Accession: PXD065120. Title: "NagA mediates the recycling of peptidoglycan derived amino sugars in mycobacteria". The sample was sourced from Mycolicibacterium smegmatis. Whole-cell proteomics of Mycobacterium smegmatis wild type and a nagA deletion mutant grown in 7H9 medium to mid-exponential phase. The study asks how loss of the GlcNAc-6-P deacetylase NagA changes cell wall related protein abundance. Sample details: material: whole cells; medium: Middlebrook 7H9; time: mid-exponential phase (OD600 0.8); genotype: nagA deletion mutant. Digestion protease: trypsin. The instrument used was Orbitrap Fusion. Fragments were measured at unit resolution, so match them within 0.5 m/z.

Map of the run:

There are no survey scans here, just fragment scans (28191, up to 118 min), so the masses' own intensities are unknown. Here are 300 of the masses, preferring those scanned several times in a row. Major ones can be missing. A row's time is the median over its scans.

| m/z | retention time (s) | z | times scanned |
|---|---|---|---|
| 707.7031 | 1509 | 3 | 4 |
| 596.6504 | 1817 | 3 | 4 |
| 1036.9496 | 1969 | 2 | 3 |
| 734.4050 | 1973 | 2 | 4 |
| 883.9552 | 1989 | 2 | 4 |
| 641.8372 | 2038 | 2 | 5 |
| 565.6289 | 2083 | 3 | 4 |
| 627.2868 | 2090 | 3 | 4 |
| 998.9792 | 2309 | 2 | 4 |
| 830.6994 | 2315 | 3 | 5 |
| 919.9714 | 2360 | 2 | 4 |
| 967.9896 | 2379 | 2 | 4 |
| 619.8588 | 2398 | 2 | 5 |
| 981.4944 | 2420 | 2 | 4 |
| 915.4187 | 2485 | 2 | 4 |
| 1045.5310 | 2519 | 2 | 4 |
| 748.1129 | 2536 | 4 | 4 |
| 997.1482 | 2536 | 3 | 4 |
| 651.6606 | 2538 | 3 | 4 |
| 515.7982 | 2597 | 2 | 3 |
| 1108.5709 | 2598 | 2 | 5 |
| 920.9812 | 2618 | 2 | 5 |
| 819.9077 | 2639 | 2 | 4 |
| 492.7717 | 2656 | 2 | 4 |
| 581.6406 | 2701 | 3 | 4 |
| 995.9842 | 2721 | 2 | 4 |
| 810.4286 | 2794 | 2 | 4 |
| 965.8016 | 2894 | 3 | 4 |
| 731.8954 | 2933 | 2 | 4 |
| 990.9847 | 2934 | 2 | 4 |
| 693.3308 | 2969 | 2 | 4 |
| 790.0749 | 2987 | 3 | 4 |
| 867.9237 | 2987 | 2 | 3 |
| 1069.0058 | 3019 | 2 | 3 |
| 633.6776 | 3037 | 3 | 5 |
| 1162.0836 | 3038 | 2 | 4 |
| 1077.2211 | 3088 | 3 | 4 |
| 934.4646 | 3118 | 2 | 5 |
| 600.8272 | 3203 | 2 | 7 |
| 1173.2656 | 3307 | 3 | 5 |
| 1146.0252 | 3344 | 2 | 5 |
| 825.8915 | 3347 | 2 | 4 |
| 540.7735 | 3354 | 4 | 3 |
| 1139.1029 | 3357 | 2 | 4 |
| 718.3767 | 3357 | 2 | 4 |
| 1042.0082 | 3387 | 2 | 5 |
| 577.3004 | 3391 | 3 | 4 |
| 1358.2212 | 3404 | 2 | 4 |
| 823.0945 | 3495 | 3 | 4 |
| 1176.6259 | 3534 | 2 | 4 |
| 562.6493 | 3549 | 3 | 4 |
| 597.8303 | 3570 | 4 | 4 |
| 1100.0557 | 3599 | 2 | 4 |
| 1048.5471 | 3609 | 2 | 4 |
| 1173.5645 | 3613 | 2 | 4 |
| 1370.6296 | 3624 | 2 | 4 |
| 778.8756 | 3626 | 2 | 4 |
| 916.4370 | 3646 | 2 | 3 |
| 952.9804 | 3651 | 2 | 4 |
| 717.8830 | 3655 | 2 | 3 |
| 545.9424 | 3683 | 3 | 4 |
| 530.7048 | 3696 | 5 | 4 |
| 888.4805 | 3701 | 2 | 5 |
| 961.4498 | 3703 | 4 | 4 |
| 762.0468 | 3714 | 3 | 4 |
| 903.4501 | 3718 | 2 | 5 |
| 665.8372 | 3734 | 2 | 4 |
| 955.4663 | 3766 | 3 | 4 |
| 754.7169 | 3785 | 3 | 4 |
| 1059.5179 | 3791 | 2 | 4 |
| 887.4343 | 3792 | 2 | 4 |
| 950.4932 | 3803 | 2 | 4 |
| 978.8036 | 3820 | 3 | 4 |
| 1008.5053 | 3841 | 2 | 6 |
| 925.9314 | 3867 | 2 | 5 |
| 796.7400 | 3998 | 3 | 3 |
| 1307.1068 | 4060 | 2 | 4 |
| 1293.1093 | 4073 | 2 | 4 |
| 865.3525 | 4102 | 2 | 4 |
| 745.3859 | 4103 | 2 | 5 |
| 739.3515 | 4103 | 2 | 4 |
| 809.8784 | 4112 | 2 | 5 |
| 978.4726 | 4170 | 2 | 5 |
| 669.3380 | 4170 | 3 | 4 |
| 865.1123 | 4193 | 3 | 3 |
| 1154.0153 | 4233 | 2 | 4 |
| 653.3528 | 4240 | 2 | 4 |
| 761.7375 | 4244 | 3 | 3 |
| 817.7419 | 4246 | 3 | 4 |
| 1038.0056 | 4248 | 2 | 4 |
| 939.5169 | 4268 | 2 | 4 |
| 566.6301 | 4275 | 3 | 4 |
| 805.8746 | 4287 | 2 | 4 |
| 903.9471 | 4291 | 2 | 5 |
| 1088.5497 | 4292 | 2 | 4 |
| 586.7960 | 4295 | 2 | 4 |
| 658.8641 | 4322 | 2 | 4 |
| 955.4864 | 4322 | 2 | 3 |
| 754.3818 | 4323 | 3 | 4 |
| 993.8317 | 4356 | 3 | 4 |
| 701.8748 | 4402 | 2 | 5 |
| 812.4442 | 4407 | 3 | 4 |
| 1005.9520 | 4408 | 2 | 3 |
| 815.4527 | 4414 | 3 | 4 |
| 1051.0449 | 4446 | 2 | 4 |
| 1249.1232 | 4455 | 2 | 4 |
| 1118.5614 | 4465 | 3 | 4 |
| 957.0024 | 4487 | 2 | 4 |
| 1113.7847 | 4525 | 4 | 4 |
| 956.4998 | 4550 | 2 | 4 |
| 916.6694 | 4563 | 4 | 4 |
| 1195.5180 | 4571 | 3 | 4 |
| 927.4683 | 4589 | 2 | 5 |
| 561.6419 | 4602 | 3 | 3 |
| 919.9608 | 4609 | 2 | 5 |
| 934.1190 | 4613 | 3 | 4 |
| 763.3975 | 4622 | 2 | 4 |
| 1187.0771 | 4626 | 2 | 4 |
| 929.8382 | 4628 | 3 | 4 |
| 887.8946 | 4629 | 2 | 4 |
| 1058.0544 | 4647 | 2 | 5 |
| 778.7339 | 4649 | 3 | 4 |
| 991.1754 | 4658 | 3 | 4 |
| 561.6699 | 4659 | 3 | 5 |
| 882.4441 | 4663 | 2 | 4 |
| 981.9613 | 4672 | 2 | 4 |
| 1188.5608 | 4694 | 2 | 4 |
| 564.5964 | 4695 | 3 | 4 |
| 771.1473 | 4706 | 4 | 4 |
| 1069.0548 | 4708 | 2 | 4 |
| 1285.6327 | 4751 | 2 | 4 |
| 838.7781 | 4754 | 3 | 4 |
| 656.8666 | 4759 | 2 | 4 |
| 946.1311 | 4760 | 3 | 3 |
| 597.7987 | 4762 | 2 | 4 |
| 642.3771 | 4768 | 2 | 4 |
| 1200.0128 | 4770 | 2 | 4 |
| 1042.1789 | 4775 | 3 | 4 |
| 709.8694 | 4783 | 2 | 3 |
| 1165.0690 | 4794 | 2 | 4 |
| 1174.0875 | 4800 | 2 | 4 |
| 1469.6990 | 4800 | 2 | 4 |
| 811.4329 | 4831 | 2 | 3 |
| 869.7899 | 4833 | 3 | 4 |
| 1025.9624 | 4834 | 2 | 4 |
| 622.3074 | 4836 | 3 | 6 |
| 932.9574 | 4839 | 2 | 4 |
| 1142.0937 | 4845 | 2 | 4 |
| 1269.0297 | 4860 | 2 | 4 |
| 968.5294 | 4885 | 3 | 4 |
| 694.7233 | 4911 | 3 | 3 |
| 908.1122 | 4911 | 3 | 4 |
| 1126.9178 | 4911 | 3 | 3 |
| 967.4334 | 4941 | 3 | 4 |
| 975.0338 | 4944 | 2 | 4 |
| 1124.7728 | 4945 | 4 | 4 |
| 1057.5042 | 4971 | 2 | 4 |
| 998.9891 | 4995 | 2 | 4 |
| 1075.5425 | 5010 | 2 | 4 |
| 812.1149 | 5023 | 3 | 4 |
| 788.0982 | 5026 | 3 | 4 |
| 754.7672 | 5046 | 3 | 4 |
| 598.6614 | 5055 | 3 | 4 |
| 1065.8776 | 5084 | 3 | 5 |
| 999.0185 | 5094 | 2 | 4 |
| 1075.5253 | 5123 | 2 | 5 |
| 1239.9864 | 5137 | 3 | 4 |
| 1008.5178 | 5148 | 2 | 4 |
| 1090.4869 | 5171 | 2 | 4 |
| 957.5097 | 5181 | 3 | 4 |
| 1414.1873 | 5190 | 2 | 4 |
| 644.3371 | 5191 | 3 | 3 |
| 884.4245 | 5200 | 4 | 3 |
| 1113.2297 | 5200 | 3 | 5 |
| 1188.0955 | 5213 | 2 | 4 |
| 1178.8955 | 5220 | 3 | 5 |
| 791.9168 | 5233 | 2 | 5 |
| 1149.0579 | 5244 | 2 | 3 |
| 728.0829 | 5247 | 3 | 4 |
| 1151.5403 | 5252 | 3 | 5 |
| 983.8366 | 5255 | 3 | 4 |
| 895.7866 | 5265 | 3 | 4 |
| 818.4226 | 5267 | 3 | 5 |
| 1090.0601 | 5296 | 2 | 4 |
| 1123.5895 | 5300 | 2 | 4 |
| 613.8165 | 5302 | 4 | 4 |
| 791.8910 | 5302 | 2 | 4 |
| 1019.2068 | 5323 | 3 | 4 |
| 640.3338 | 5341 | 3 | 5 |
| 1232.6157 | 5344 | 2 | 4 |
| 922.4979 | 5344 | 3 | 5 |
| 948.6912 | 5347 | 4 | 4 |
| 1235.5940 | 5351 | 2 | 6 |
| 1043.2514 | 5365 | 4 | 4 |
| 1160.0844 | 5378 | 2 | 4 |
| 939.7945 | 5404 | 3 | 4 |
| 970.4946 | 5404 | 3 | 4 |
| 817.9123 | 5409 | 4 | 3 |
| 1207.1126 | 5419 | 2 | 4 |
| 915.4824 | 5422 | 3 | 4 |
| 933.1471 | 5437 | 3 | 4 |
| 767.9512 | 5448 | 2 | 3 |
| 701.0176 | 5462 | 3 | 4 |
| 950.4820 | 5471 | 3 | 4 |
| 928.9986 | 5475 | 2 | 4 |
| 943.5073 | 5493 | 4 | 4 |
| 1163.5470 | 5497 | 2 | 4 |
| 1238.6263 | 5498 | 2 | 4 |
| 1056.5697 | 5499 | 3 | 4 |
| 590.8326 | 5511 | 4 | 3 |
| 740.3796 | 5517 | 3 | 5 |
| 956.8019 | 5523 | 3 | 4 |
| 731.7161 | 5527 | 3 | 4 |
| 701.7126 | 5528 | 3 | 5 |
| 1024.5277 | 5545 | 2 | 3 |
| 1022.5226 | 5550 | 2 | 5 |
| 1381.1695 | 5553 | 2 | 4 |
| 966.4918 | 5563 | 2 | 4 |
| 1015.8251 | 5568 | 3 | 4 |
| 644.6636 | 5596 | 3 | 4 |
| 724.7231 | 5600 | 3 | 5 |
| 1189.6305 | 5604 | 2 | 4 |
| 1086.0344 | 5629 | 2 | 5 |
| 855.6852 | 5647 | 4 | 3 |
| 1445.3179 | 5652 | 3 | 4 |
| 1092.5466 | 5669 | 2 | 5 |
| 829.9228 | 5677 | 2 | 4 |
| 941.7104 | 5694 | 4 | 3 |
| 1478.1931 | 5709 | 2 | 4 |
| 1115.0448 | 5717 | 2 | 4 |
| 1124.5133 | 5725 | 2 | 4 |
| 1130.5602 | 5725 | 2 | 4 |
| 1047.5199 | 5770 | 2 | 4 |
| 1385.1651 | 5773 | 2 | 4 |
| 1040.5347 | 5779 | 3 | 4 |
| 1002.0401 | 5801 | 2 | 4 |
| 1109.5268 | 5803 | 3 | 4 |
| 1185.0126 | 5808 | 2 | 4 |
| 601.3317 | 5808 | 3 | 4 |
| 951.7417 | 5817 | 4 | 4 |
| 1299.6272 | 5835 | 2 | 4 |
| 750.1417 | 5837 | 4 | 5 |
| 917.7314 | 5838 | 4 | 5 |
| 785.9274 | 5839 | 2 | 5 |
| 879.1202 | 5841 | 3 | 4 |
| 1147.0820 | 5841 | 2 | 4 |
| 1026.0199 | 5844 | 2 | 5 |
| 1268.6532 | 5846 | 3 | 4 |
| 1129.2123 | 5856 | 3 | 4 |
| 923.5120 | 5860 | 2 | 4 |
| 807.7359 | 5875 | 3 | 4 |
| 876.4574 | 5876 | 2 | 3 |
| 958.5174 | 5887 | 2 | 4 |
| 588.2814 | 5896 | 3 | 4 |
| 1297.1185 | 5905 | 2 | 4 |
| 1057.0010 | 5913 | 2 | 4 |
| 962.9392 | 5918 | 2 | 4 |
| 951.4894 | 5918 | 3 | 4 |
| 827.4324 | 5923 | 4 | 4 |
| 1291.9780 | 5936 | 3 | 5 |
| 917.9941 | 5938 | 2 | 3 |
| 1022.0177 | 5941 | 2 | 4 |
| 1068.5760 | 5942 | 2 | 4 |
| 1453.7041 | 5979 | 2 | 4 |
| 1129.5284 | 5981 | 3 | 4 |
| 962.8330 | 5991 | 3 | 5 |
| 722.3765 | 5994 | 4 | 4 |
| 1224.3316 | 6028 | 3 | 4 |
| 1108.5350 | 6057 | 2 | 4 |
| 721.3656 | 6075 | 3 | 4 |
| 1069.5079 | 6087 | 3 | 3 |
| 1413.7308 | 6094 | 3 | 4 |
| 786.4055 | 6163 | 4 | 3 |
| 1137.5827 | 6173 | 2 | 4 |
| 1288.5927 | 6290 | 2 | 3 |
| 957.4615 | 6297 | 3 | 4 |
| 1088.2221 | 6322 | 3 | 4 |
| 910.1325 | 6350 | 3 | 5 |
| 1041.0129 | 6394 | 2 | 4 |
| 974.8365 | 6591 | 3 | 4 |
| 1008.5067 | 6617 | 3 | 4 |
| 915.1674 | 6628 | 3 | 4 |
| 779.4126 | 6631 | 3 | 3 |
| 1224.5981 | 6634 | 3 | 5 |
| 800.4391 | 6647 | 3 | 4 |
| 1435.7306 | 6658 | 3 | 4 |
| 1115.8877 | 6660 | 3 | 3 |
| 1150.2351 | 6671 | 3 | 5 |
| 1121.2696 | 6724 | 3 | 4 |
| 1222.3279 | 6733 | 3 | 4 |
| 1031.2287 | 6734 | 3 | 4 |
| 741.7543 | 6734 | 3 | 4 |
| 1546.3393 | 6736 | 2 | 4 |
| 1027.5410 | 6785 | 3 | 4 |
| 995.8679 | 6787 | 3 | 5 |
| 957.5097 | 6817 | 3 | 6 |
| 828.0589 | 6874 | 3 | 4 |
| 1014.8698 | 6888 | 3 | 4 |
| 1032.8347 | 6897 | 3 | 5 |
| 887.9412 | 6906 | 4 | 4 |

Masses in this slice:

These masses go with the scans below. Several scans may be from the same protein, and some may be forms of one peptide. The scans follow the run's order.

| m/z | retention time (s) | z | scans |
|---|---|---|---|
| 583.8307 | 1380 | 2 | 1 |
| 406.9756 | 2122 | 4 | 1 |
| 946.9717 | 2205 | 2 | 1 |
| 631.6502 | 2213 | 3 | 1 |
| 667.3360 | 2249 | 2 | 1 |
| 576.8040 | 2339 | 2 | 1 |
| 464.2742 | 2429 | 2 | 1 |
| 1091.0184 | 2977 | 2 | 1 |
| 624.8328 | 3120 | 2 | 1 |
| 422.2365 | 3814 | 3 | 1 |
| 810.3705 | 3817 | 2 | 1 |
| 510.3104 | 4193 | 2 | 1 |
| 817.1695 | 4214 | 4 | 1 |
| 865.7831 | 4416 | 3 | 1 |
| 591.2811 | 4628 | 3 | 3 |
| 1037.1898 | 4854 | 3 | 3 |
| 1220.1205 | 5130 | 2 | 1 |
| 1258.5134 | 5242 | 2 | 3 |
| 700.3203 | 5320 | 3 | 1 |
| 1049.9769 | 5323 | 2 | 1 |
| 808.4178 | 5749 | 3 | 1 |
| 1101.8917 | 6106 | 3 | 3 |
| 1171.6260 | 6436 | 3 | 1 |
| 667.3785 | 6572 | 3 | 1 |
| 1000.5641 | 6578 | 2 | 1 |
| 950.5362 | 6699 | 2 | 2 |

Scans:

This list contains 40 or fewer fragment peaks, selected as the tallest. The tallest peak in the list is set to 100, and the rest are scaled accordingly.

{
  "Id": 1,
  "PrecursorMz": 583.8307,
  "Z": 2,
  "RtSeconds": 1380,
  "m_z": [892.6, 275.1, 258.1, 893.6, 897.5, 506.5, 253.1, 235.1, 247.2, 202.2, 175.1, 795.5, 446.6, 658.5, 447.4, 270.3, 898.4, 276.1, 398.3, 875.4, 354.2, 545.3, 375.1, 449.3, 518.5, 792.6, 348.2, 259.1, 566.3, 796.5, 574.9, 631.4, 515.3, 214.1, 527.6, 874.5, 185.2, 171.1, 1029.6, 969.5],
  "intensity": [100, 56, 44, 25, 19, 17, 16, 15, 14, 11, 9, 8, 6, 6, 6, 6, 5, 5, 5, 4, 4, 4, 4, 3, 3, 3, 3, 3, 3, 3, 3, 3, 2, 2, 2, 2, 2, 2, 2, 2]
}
Candidates: {"HHPHLVALSR": "near certain"}
Source protein: Peptidase M20 domain-containing protein 2 (MSMEG_1679, A0QT17)
Peak labels: 175.1 y1, 375.1 y3, 545.3 y5, 658.5 y6, 795.5 y7, 398.3 y7++, 892.6 y8, 1029.6 y9, 515.3 y9++, 275.1 b2, 792.6 b7, 874.5 y8-H2O, 875.4 y8-NH3, 506.5 y9-H2O++, 258.1 b2-NH3, 354.2 b3-H2O, 247.2 a2, 574.9 parent-H2O++, 796.5 y7 13C, 893.6 y8 13C

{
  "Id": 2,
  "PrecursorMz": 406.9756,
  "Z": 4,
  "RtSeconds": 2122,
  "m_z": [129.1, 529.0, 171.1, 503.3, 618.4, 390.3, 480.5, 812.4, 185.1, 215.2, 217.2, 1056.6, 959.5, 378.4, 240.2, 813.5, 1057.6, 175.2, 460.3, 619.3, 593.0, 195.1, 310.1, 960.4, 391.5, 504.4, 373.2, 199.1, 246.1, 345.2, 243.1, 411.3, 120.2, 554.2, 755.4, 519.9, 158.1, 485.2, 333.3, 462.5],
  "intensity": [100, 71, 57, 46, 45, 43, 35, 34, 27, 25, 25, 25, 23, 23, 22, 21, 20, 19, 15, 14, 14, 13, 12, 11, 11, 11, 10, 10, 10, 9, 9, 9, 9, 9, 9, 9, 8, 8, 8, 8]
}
Candidates: {"VVIEKPFGHDLGSAR": "near certain"}
Source protein: Glucose-6-phosphate 1-dehydrogenase (zwf, I7G198)
Peak labels: 175.2 y1, 246.1 y2, 333.3 y3, 390.3 y4, 503.3 y5, 618.4 y6, 755.4 y7, 378.4 y7++, 812.4 y8, 959.5 y9, 480.5 y9++, 1056.6 y10, 529.0 y10++, 593.0 y11++, 199.1 b2, 158.1 y1-NH3, 373.2 y4-NH3, 519.9 y10-H2O++, 171.1 a2, 120.2 F immonium, 619.3 y6 13C, 960.4 y9 13C, 1057.6 y10 13C

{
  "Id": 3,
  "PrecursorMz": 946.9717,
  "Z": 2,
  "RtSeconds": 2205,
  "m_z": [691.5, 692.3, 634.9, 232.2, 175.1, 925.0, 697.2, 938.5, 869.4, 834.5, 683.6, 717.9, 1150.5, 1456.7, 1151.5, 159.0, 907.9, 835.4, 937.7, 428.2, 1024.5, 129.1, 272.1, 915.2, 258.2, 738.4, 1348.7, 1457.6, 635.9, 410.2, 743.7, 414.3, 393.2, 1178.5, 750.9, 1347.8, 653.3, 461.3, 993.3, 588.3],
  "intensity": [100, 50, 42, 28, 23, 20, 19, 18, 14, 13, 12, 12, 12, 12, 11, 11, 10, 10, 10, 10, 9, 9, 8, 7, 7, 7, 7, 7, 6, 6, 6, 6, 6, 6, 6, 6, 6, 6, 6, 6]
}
Candidates: {"TAVNDRPDTTWHNPLR": "very likely"}
Source protein: Glucose-6-phosphate 1-dehydrogenase (zwf, I7G198)
Peak labels: 175.1 y1, 1024.5 y8, 697.2 y11++, 272.1 b3, 869.4 b8, 937.7 parent-H2O++, 159.0 W immonium

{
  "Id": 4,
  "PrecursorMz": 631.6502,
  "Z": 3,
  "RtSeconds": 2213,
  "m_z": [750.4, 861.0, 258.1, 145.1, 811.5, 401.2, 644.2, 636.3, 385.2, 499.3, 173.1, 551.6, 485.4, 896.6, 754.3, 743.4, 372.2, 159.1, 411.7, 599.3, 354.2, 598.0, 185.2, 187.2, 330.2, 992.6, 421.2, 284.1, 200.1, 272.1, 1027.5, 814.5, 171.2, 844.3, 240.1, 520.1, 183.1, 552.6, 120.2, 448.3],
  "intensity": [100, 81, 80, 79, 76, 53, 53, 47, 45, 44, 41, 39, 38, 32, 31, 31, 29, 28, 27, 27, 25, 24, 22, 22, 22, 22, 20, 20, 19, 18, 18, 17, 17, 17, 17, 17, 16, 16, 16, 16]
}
Candidates: {"TAVNDRPDTTWHNPLR": "near certain"}
Source protein: Glucose-6-phosphate 1-dehydrogenase (zwf, I7G198)
Peak labels: 385.2 y3, 499.3 y4, 636.3 y5, 411.7 y6++, 811.5 y13++, 861.0 y14++, 896.6 y15++, 598.0 y15+++, 173.1 b2, 272.1 b3, 145.1 a2, 754.3 b7 or y12++, 159.1 W immonium

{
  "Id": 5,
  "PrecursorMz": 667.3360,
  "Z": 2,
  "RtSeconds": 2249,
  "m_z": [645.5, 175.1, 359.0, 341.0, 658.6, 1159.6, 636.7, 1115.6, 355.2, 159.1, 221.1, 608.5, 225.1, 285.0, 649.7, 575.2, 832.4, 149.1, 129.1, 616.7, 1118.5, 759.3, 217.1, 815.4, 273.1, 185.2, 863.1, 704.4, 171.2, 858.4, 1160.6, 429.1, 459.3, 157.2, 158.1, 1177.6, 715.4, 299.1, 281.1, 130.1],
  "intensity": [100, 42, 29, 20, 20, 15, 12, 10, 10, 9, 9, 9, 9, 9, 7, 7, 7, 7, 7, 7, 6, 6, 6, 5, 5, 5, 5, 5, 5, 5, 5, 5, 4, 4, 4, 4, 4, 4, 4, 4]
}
Candidates: {"TPFRQEVWDR": "near certain"}
Source protein: Glucose-6-phosphate 1-dehydrogenase (zwf, I7G198)
Peak labels: 175.1 y1, 575.2 y4, 704.4 y5, 832.4 y6, 616.7 y9++, 759.3 b6, 858.4 b7, 1159.6 b9, 157.2 y1-H2O, 273.1 y2-NH3, 459.3 y3-NH3, 815.4 y6-NH3, 1118.5 y8-NH3, 171.2 a2, 658.6 parent-H2O++, 159.1 W immonium, 1160.6 b9 13C

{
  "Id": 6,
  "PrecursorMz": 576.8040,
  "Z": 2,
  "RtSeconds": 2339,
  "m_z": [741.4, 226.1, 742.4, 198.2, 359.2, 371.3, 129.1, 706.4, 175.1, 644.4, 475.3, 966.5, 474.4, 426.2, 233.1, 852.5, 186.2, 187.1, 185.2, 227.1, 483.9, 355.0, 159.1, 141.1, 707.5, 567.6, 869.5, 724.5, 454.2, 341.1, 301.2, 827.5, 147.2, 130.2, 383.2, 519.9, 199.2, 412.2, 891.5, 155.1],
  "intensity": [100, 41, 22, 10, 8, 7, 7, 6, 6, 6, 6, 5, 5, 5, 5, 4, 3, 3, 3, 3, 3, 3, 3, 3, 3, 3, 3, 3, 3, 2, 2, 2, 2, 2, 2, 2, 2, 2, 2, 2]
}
Candidates: {"ADPQPGIDAIR": "near certain"}
Source protein: Acyl-AMP synthetase (MSMEI_3384, I7G1Y7)
Peak labels: 175.1 y1, 359.2 y3, 474.4 y4, 644.4 y6, 741.4 y7, 371.3 y7++, 869.5 y8, 966.5 y9, 483.9 y9++, 187.1 b2, 412.2 b4, 724.5 y7-NH3, 852.5 y8-NH3, 159.1 a2, 742.4 y7 13C

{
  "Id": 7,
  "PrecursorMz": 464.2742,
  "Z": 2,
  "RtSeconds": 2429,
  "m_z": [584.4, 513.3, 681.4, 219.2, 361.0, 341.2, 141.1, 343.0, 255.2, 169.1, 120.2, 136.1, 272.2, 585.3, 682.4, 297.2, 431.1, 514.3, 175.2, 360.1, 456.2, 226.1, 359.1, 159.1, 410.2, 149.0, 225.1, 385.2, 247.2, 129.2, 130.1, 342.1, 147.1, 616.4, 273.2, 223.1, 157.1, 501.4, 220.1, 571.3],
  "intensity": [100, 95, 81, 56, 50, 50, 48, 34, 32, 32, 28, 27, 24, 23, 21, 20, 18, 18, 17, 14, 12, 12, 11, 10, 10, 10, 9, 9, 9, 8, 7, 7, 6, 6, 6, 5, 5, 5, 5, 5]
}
Candidates: {"FVPAGAIPR": "near certain"}
Source protein: Acyl-AMP synthetase (MSMEI_3384, I7G1Y7)
Peak labels: 175.2 y1, 272.2 y2, 385.2 y3, 513.3 y5, 584.4 y6, 681.4 y7, 341.2 y7++, 247.2 b2, 157.1 y1-H2O, 255.2 y2-NH3, 219.2 a2, 514.3 y5 13C, 585.3 y6 13C, 682.4 y7 13C

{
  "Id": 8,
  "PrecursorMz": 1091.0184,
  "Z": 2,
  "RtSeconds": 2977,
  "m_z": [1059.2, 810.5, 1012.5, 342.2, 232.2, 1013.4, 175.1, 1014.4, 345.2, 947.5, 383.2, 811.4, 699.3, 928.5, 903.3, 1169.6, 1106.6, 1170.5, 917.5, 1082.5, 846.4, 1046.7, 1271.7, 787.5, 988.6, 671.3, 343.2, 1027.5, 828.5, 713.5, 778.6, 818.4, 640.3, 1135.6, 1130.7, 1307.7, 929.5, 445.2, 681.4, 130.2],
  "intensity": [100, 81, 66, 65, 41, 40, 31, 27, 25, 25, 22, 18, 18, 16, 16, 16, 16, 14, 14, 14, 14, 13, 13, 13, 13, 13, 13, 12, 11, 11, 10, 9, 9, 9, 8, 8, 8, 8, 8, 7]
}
Candidates: {"GGFDGQHFAAM(+15.99)VHPGPVDVAR": "near certain"}
Source protein: Peptidase M20 domain-containing protein 2 (MSMEG_1679, A0QT17)
Peak labels: 175.1 y1, 345.2 y3, 713.5 y7, 810.5 y8, 947.5 y9, 1046.7 y10, 903.3 y17++, 699.3 b7, 846.4 b8, 917.5 b9, 1135.6 b11, 681.4 b7-H2O, 828.5 b8-H2O, 671.3 a7, 818.4 a8, 811.4 y8 13C

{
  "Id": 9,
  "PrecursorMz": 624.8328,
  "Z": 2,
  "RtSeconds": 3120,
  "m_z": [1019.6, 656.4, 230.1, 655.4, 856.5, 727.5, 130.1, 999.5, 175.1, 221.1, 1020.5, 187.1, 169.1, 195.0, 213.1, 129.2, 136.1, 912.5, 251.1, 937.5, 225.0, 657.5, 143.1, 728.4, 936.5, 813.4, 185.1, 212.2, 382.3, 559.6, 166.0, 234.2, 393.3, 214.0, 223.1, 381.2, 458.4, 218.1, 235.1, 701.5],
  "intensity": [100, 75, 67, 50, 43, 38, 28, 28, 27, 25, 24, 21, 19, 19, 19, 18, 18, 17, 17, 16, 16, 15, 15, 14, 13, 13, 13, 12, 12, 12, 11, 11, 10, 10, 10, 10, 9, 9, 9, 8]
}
Candidates: {"TQYEAPTGLLR": "near certain"}
Source protein: Acyl-AMP synthetase (MSMEI_3384, I7G1Y7)
Peak labels: 175.1 y1, 458.4 y4, 656.4 y6, 727.5 y7, 856.5 y8, 1019.6 y9, 230.1 b2, 393.3 b3, 212.2 b2-H2O, 213.1 b2-NH3, 136.1 Y immonium, 657.5 y6 13C, 728.4 y7 13C, 1020.5 y9 13C

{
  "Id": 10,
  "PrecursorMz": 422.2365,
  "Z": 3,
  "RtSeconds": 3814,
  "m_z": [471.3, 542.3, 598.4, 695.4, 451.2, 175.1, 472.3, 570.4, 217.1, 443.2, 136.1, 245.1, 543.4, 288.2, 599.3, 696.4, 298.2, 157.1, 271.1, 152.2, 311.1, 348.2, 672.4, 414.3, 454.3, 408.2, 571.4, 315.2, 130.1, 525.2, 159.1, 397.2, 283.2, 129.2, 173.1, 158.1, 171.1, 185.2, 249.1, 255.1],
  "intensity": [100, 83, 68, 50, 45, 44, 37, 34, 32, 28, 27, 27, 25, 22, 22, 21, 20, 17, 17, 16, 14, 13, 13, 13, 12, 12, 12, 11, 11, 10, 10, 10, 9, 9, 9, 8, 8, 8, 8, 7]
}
Candidates: {"RWAGVPFYLR": "near certain"}
Source protein: Glucose-6-phosphate 1-dehydrogenase (zwf, I7G198)
Peak labels: 175.1 y1, 288.2 y2, 451.2 y3, 598.4 y4, 695.4 y5, 348.2 y5++, 414.3 b3, 471.3 b4, 570.4 b5, 157.1 y1-H2O, 397.2 b3-NH3, 129.2 a1, 315.2 a2, 443.2 a4, 136.1 Y immonium, 159.1 W immonium, 472.3 b4 13C, 571.4 b5 13C, 599.3 y4 13C, 696.4 y5 13C

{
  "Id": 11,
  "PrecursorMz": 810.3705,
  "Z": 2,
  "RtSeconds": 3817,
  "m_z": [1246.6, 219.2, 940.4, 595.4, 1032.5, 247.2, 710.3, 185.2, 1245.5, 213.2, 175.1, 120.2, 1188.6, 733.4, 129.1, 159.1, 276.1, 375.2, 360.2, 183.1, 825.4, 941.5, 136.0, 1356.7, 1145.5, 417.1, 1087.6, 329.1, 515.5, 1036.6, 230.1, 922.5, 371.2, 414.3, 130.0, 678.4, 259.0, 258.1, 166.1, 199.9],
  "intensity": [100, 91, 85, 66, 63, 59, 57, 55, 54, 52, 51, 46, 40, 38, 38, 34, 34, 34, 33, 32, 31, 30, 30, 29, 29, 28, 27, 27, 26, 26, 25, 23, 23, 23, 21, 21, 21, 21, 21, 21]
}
Candidates: {"FVQGTFDDDTAFTR": "near certain"}
Source protein: Glucose-6-phosphate 1-dehydrogenase (zwf, I7G198)
Peak labels: 175.1 y1, 276.1 y2, 595.4 y5, 710.3 y6, 825.4 y7, 940.4 y8, 1087.6 y9, 1188.6 y10, 1245.5 y11, 247.2 b2, 375.2 b3, 258.1 y2-H2O, 678.4 y12-H2O++, 230.1 b2-NH3, 414.3 b4-H2O, 219.2 a2, 941.5 y8 13C

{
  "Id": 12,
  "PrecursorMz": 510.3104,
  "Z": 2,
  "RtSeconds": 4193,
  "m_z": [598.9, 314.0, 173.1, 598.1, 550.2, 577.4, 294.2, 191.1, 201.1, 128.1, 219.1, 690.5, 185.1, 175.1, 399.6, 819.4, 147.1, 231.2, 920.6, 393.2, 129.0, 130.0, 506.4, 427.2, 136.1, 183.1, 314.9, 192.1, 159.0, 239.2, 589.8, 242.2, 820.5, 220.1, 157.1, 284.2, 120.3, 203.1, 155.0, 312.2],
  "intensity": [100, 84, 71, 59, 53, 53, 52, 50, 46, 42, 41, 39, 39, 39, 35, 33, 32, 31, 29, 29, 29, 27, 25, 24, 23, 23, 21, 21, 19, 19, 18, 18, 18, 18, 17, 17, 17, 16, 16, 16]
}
Candidates: {"VTEIALVFK": "near certain"}
Source protein: Glucose-6-phosphate 1-dehydrogenase (zwf, I7G198)
Peak labels: 147.1 y1, 294.2 y2, 393.2 y3, 506.4 y4, 577.4 y5, 690.5 y6, 819.4 y7, 920.6 y8, 201.1 b2, 183.1 b2-H2O, 312.2 b3-H2O, 173.1 a2, 120.3 F immonium, 820.5 y7 13C

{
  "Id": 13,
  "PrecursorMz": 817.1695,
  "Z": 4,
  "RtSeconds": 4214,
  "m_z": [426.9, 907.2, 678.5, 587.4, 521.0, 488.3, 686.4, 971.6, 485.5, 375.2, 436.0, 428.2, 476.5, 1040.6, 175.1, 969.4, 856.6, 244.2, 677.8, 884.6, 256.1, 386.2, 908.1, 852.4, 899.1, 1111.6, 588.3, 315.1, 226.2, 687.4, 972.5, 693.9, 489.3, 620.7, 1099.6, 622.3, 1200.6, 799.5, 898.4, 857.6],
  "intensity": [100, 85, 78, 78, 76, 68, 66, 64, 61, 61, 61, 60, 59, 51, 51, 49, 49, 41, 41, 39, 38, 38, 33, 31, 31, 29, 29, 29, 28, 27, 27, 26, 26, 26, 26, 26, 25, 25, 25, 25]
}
Candidates: {"RGHVTAFTVAAQDVPGASDGQTQDGLVVIAER": "near certain"}
Source protein: Acyl-AMP synthetase (MSMEI_3384, I7G1Y7)
Peak labels: 175.1 y1, 375.2 y3, 488.3 y4, 587.4 y5, 686.4 y6, 799.5 y7, 856.6 y8, 971.6 y9, 1099.6 y10, 1200.6 y11, 907.2 y18++, 622.3 b6, 436.0 b8++, 485.5 b9++, 1040.6 b10, 521.0 b10++, 1111.6 b11, 620.7 b12++, 898.4 y18-NH3++ or y18-H2O++, 969.4 b20++ or b9, 489.3 y4 13C, 588.3 y5 13C, 687.4 y6 13C, 857.6 y8 13C, 972.5 y9 13C

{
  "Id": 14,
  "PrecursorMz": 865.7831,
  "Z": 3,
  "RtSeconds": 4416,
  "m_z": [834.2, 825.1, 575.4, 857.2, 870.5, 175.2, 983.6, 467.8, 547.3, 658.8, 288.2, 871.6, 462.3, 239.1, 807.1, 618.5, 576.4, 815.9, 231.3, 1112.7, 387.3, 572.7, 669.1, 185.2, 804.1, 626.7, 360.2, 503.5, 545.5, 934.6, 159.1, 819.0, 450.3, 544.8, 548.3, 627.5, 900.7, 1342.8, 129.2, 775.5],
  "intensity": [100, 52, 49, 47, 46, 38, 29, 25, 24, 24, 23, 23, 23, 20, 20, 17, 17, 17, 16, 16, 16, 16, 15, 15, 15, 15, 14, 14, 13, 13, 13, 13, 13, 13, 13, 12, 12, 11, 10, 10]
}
Candidates: {"RAPHLPFDATM(+15.99)TEELGQNALVIR": "near certain"}
Source protein: Glucose-6-phosphate 1-dehydrogenase (zwf, I7G198)
Peak labels: 175.2 y1, 288.2 y2, 387.3 y3, 870.5 y8, 983.6 y9, 1112.7 y10, 1342.8 y12, 462.3 b4, 575.4 b5, 934.6 b8, 467.8 b8++, 503.5 b9++, 807.1 b14++, 618.5 b11-H2O++, 669.1 b12-H2O++, 129.2 a1, 547.3 a5, 576.4 b5 13C, 871.6 y8 13C

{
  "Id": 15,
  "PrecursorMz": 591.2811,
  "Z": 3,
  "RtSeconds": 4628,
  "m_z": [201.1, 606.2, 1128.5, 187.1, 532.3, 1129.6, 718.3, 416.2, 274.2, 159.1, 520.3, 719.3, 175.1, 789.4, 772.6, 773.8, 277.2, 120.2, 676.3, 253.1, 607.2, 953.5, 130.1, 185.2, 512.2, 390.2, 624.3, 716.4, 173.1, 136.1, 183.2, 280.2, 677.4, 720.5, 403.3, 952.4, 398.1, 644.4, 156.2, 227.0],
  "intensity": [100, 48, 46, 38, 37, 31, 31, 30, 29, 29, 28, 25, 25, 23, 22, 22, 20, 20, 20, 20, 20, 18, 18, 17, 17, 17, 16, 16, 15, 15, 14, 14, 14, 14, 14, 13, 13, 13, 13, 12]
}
Candidates: {"DLYDHPEIAWEEVR": "near certain"}
Source protein: Peptidase M20 domain-containing protein 2 (MSMEG_1679, A0QT17)
Peak labels: 175.1 y1, 274.2 y2, 403.3 y3, 532.3 y4, 718.3 y5, 789.4 y6, 1128.5 y9, 772.6 y12++, 644.4 b5, 624.3 y10-H2O++, 676.3 b11-H2O++, 201.1 a2, 136.1 Y immonium, 159.1 W immonium, 1129.6 y9 13C

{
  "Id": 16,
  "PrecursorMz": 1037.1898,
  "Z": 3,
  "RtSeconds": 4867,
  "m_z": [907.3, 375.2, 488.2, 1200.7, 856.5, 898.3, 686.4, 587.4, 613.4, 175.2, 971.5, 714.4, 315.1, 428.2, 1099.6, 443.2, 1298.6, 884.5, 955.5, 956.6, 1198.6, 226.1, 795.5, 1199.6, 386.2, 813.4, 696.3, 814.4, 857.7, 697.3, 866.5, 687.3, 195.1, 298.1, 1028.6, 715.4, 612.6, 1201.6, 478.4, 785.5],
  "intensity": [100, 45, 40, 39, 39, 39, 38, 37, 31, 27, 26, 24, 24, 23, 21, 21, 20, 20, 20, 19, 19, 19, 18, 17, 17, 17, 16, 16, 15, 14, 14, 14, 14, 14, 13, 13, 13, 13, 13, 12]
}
Relative to scan 13, this peptide measures about 156.10 Da lighter. The peaks in common include that scan's y4, y5, y6, y8, y9, y10, y11 and y18++. Moved by the same mass: that scan's b10 to 884.5 (b9 here).
Candidates: {"GHVTAFTVAAQDVPGASDGQTQDGLVVIAER": "near certain"}
Source protein: Acyl-AMP synthetase (MSMEI_3384, I7G1Y7)
Peak labels: 175.2 y1, 375.2 y3, 488.2 y4, 587.4 y5, 686.4 y6, 856.5 y8, 971.5 y9, 1099.6 y10, 1200.7 y11, 907.3 y18++, 195.1 b2, 613.4 b6, 714.4 b7, 813.4 b8, 884.5 b9, 478.4 b10++, 696.3 b7-H2O, 795.5 b8-H2O, 866.5 b9-H2O, 785.5 y15-H2O++ or a8, 955.5 b10 or b20++, 1198.6 b12 or y24++, 687.3 y6 13C, 715.4 b7 13C, 857.7 y8 13C, 1201.6 y11 13C

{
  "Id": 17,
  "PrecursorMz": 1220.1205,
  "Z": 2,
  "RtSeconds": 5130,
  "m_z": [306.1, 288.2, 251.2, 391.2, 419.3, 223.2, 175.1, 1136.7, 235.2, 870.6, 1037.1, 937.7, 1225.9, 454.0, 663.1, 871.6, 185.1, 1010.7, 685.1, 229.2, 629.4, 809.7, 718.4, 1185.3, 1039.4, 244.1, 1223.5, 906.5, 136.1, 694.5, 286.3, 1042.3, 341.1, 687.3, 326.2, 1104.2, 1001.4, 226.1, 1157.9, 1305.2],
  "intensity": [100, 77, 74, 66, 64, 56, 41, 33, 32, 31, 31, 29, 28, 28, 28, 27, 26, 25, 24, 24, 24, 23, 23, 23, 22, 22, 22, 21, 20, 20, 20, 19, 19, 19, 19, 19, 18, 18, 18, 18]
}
Compared with scan 14, this peptide measures about 156.10 Da lighter. Recurring here: that scan's y1, y2 and y8. Shifted by that mass: that scan's b4 to 306.1 (b3 here), b5 to 419.3 (b4 here).
Candidates: {"APHLPFDATM(+15.99)TEELGQNALVIR": "very likely"}
Source protein: Glucose-6-phosphate 1-dehydrogenase (zwf, I7G198)
Peak labels: 175.1 y1, 288.2 y2, 870.6 y8, 306.1 b3, 419.3 b4, 391.2 a4, 663.1 b6 or y12-H2O++

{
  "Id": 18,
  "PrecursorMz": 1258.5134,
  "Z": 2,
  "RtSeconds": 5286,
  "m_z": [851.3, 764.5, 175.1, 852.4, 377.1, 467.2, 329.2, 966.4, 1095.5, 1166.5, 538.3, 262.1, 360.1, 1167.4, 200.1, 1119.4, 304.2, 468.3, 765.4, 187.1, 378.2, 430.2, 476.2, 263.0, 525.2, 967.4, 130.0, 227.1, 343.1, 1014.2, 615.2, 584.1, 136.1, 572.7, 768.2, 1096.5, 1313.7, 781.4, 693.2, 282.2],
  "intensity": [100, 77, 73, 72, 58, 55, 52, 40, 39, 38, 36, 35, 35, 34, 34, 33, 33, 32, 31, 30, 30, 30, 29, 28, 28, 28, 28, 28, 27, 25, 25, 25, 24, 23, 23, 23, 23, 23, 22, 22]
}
Candidates: {"DVNM(+15.99)DFSYGSAFAEDSPEAYER": "near certain"}
Source protein: Glucose-6-phosphate 1-dehydrogenase (zwf, I7G198)
Peak labels: 175.1 y1, 304.2 y2, 467.2 y3, 538.3 y4, 764.5 y6, 851.3 y7, 966.4 y8, 1095.5 y9, 1166.5 y10, 1313.7 y11, 693.2 y12++, 329.2 b3, 476.2 b4, 187.1 a2, 136.1 Y immonium, 765.4 y6 13C, 967.4 y8 13C, 1096.5 y9 13C, 1167.4 y10 13C

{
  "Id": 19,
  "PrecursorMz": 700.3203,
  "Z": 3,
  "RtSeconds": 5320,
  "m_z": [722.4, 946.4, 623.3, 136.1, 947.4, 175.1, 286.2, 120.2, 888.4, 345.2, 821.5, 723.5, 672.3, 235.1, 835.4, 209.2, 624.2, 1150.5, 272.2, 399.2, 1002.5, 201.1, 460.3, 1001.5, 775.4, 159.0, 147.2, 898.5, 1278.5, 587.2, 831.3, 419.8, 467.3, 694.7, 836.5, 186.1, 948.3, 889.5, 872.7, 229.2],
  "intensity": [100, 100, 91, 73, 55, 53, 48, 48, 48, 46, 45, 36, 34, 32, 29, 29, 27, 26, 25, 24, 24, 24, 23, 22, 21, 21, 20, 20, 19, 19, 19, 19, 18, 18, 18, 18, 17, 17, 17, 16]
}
Candidates: {"RDWEDEDFGQVVYDAVR": "near certain"}
Source protein: Glucose-6-phosphate 1-dehydrogenase (zwf, I7G198)
Peak labels: 175.1 y1, 345.2 y3, 460.3 y4, 623.3 y5, 722.4 y6, 821.5 y7, 272.2 b2, 587.2 b4, 831.3 b6, 946.4 b7, 1150.5 b9, 1278.5 b10, 694.7 parent-H2O+++, 120.2 F immonium, 136.1 Y immonium, 159.0 W immonium, 624.2 y5 13C, 723.5 y6 13C, 947.4 b7 13C

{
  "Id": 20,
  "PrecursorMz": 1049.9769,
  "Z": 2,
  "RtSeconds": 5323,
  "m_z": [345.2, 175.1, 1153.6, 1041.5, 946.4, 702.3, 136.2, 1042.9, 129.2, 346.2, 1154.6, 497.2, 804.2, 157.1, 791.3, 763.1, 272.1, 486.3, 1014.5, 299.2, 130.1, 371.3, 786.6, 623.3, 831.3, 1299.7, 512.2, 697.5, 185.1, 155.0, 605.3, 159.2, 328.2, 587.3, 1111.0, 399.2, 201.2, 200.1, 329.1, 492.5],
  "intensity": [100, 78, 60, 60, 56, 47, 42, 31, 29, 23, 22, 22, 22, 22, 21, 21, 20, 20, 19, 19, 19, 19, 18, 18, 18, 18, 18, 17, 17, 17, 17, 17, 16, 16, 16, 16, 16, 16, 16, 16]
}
Same neutral mass as scan 19, in a different charge state and at about the same time. The peaks in common include scan 19's b2, b4, b6, b7, y1, y3 and y5.
Candidates: {"RDWEDEDFGQVVYDAVR": "near certain"}
Source protein: Glucose-6-phosphate 1-dehydrogenase (zwf, I7G198)
Peak labels: 175.1 y1, 345.2 y3, 623.3 y5, 1153.6 y10, 272.1 b2, 587.3 b4, 702.3 b5, 831.3 b6, 946.4 b7, 157.1 y1-H2O, 328.2 y3-NH3, 605.3 y5-H2O, 129.2 a1, 136.2 Y immonium, 159.2 W immonium, 1154.6 y10 13C

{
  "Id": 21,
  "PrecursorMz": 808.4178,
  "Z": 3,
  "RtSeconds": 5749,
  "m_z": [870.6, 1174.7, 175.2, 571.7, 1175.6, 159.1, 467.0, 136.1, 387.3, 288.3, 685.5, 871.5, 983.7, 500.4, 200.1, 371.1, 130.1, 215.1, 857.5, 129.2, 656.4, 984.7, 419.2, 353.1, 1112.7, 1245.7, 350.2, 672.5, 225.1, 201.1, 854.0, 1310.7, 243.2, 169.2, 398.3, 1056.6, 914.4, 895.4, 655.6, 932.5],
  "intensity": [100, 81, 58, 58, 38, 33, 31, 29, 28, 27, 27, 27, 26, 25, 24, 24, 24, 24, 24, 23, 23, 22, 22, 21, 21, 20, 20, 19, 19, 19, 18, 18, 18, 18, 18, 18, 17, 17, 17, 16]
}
Relative to scan 17, the neutral mass is about 15.99 Da lighter. The peaks in common include scan 17's b4, y1, y2 and y8.
Candidates: {"APHLPFDATMTEELGQNALVIR": "near certain"}
Source protein: Glucose-6-phosphate 1-dehydrogenase (zwf, I7G198)
Peak labels: 175.2 y1, 288.3 y2, 387.3 y3, 500.4 y4, 571.7 y5, 685.5 y6, 870.6 y8, 983.7 y9, 1112.7 y10, 169.2 b2, 419.2 b4, 656.4 b12++, 932.5 b9-H2O, 871.5 y8 13C

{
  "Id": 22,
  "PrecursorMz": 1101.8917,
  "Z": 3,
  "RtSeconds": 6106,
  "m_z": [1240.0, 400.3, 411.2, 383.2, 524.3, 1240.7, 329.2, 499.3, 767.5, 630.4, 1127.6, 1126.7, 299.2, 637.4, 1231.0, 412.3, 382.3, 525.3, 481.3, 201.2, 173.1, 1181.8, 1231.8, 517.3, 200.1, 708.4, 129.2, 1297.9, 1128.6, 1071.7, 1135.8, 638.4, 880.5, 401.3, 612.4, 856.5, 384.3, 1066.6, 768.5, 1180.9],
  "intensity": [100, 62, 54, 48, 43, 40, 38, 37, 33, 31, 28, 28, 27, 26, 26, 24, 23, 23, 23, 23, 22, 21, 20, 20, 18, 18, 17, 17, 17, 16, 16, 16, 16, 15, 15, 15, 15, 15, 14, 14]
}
Candidates: {"SLQAVIVDPGTGEELGDGTVGEIWLHGNNIGR": "very likely"}
Source protein: Acyl-AMP synthetase (MSMEI_3384, I7G1Y7)
Peak labels: 630.4 y6, 767.5 y7, 880.5 y8, 1066.6 y9, 1240.0 y24++, 201.2 b2, 329.2 b3, 400.3 b4, 499.3 b5, 612.4 b6, 382.3 b4-H2O, 383.2 b4-NH3, 481.3 b5-H2O, 173.1 a2 or y3++, 384.3 b4-NH3 13C, 401.3 b4 13C, 768.5 y7 13C

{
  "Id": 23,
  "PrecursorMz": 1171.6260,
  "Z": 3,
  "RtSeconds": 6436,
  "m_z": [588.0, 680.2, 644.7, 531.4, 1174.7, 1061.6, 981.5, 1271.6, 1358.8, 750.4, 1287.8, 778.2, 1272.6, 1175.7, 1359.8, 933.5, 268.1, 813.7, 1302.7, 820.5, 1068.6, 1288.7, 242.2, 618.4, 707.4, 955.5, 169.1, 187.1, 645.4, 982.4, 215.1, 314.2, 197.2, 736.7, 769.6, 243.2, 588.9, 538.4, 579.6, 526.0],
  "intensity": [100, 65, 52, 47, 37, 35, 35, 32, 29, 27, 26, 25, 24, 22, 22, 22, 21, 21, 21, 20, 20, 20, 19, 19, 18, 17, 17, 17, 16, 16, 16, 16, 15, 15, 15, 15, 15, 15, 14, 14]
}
Candidates: {"DVIQNHLLQLLALTALEEPVSFSPHELQTEK": "very likely"}
Source protein: Glucose-6-phosphate 1-dehydrogenase (zwf, I7G198)
Peak labels: 618.4 y5, 981.5 y8, 1068.6 y9, 1302.7 y11, 215.1 b2, 707.4 b6, 820.5 b7, 933.5 b8, 1061.6 b9, 531.4 b9++, 1174.7 b10, 588.0 b10++, 1287.8 b11, 644.7 b11++, 1358.8 b12, 680.2 b12++, 197.2 b2-H2O, 813.7 b15-H2O++, 187.1 a2, 736.7 b13++ or y20-H2O+++, 982.4 y8 13C, 1175.7 b10 13C, 1288.7 b11 13C, 1359.8 b12 13C

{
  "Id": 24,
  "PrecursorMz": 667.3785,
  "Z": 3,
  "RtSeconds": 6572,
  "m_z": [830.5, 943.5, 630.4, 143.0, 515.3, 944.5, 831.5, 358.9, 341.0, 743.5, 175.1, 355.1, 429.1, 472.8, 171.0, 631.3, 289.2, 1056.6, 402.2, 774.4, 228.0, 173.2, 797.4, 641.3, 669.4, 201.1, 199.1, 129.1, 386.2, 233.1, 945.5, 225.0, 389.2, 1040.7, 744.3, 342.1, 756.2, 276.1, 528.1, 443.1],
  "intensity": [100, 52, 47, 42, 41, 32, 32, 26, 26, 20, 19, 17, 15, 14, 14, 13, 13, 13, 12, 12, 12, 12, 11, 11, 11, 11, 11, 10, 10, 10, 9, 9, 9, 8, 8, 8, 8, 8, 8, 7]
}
Candidates: {"AVGTNLLQM(+15.99)ILSIDLLNR": "near certain"}
Source protein: Acyl-AMP synthetase (MSMEI_3384, I7G1Y7)
Peak labels: 175.1 y1, 289.2 y2, 402.2 y3, 515.3 y4, 630.4 y5, 743.5 y6, 830.5 y7, 943.5 y8, 1056.6 y9, 171.0 b2, 228.0 b3, 443.1 b5, 669.4 b7, 797.4 b8, 472.8 b9++, 143.0 a2, 631.3 y5 13C, 831.5 y7 13C

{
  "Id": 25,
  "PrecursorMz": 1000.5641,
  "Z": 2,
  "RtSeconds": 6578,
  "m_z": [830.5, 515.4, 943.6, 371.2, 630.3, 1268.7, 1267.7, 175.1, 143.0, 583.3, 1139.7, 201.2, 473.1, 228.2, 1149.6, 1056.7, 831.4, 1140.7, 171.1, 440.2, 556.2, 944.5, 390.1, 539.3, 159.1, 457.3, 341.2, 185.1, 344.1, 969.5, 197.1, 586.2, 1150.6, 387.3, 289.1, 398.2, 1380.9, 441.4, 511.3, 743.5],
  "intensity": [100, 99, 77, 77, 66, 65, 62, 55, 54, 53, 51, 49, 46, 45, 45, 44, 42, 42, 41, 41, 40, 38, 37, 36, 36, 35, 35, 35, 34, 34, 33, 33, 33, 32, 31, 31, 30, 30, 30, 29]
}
Same neutral mass as scan 24, at another charge and at about the same time. The peaks in common include that scan's y1, y2, y4, y5, y6, y7, y8 and y9.
Candidates: {"AVGTNLLQM(+15.99)ILSIDLLNR": "near certain"}
Source protein: Acyl-AMP synthetase (MSMEI_3384, I7G1Y7)
Peak labels: 175.1 y1, 289.1 y2, 515.4 y4, 630.3 y5, 743.5 y6, 830.5 y7, 943.6 y8, 1056.7 y9, 171.1 b2, 228.2 b3, 556.2 b6, 539.3 b6-NH3, 143.0 a2, 831.4 y7 13C

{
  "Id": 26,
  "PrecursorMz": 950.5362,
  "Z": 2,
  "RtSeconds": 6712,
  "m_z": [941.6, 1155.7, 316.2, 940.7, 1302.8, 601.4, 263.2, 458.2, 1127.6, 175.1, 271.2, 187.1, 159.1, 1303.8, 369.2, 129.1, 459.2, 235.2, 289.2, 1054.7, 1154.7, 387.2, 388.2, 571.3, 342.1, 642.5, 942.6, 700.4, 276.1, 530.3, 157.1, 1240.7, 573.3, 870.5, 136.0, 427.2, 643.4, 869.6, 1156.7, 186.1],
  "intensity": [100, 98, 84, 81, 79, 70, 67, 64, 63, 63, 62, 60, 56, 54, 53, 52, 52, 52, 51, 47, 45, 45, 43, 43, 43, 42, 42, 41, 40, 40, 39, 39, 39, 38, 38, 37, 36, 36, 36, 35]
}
Candidates: {"GVNAADAFTIAQVAIGLLR": "near certain"}
Source protein: Peptidase M20 domain-containing protein 2 (MSMEG_1679, A0QT17)
Peak labels: 175.1 y1, 458.2 y4, 571.3 y5, 642.5 y6, 869.6 y8, 940.7 y9, 1154.7 y11, 157.1 b2, 271.2 b3, 342.1 b4, 129.1 a2, 941.6 parent-H2O++

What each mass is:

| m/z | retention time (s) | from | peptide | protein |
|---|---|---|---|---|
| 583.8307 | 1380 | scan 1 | HHPHLVALSR | Peptidase M20 domain-containing protein 2 (A0QT17) |
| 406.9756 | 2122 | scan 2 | VVIEKPFGHDLGSAR | zwf |
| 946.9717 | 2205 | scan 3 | TAVNDRPDTTWHNPLR | zwf |
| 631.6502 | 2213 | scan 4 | TAVNDRPDTTWHNPLR | zwf |
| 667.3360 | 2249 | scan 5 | TPFRQEVWDR | zwf |
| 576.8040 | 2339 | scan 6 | ADPQPGIDAIR | Acyl-AMP synthetase (I7G1Y7) |
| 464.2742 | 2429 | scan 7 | FVPAGAIPR | Acyl-AMP synthetase (I7G1Y7) |
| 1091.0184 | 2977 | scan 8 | GGFDGQHFAAM(+15.99)VHPGPVDVAR | Peptidase M20 domain-containing protein 2 (A0QT17) |
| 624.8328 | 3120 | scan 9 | TQYEAPTGLLR | Acyl-AMP synthetase (I7G1Y7) |
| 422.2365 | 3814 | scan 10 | RWAGVPFYLR | zwf |
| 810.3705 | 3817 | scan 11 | FVQGTFDDDTAFTR | zwf |
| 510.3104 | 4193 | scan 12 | VTEIALVFK | zwf |
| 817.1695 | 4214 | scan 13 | RGHVTAFTVAAQDVPGASDGQTQDGLVVIAER | Acyl-AMP synthetase (I7G1Y7) |
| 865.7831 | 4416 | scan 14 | RAPHLPFDATM(+15.99)TEELGQNALVIR | zwf |
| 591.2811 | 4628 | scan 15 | DLYDHPEIAWEEVR | Peptidase M20 domain-containing protein 2 (A0QT17) |
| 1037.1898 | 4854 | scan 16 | GHVTAFTVAAQDVPGASDGQTQDGLVVIAER | Acyl-AMP synthetase (I7G1Y7) |
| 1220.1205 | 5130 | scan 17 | APHLPFDATM(+15.99)TEELGQNALVIR | zwf |
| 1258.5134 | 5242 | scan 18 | DVNM(+15.99)DFSYGSAFAEDSPEAYER | zwf |
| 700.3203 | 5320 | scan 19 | RDWEDEDFGQVVYDAVR | zwf |
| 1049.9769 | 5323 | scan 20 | RDWEDEDFGQVVYDAVR | zwf |
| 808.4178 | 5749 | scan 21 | APHLPFDATMTEELGQNALVIR | zwf |
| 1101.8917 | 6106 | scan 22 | SLQAVIVDPGTGEELGDGTVGEIWLHGNNIGR | Acyl-AMP synthetase (I7G1Y7) |
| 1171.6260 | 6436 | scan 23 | DVIQNHLLQLLALTALEEPVSFSPHELQTEK | zwf |
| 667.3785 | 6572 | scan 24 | AVGTNLLQM(+15.99)ILSIDLLNR | Acyl-AMP synthetase (I7G1Y7) |
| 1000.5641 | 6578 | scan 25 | AVGTNLLQM(+15.99)ILSIDLLNR | Acyl-AMP synthetase (I7G1Y7) |
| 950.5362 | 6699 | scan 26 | GVNAADAFTIAQVAIGLLR | Peptidase M20 domain-containing protein 2 (A0QT17) |

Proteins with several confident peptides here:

- Scans 1, 8, 15 and 26: 4 peptides of Peptidase M20 domain-containing protein 2 (MSMEG_1679, A0QT17). These scans cover residues 15-38, 140-160 and 187-205 of its 385 residues.
- Scans 2, 3, 4, 5, 10, 11, 12, 14, 17, 18, 19, 20, 21 and 23: 11 peptides of Glucose-6-phosphate 1-dehydrogenase (zwf, I7G198). These scans cover residues 2-17, 72-88, 93-102, 109-122, 174-188, 265-295, 356-365, 374-405 and 429-450 of its 516 residues.
- Scans 6, 7, 9, 13, 16, 22, 24 and 25: 7 peptides of Acyl-AMP synthetase (MSMEI_3384, I7G1Y7). These scans cover residues 7-17, 215-232, 408-439, 524-555, 562-572 and 588-596 of its 619 residues.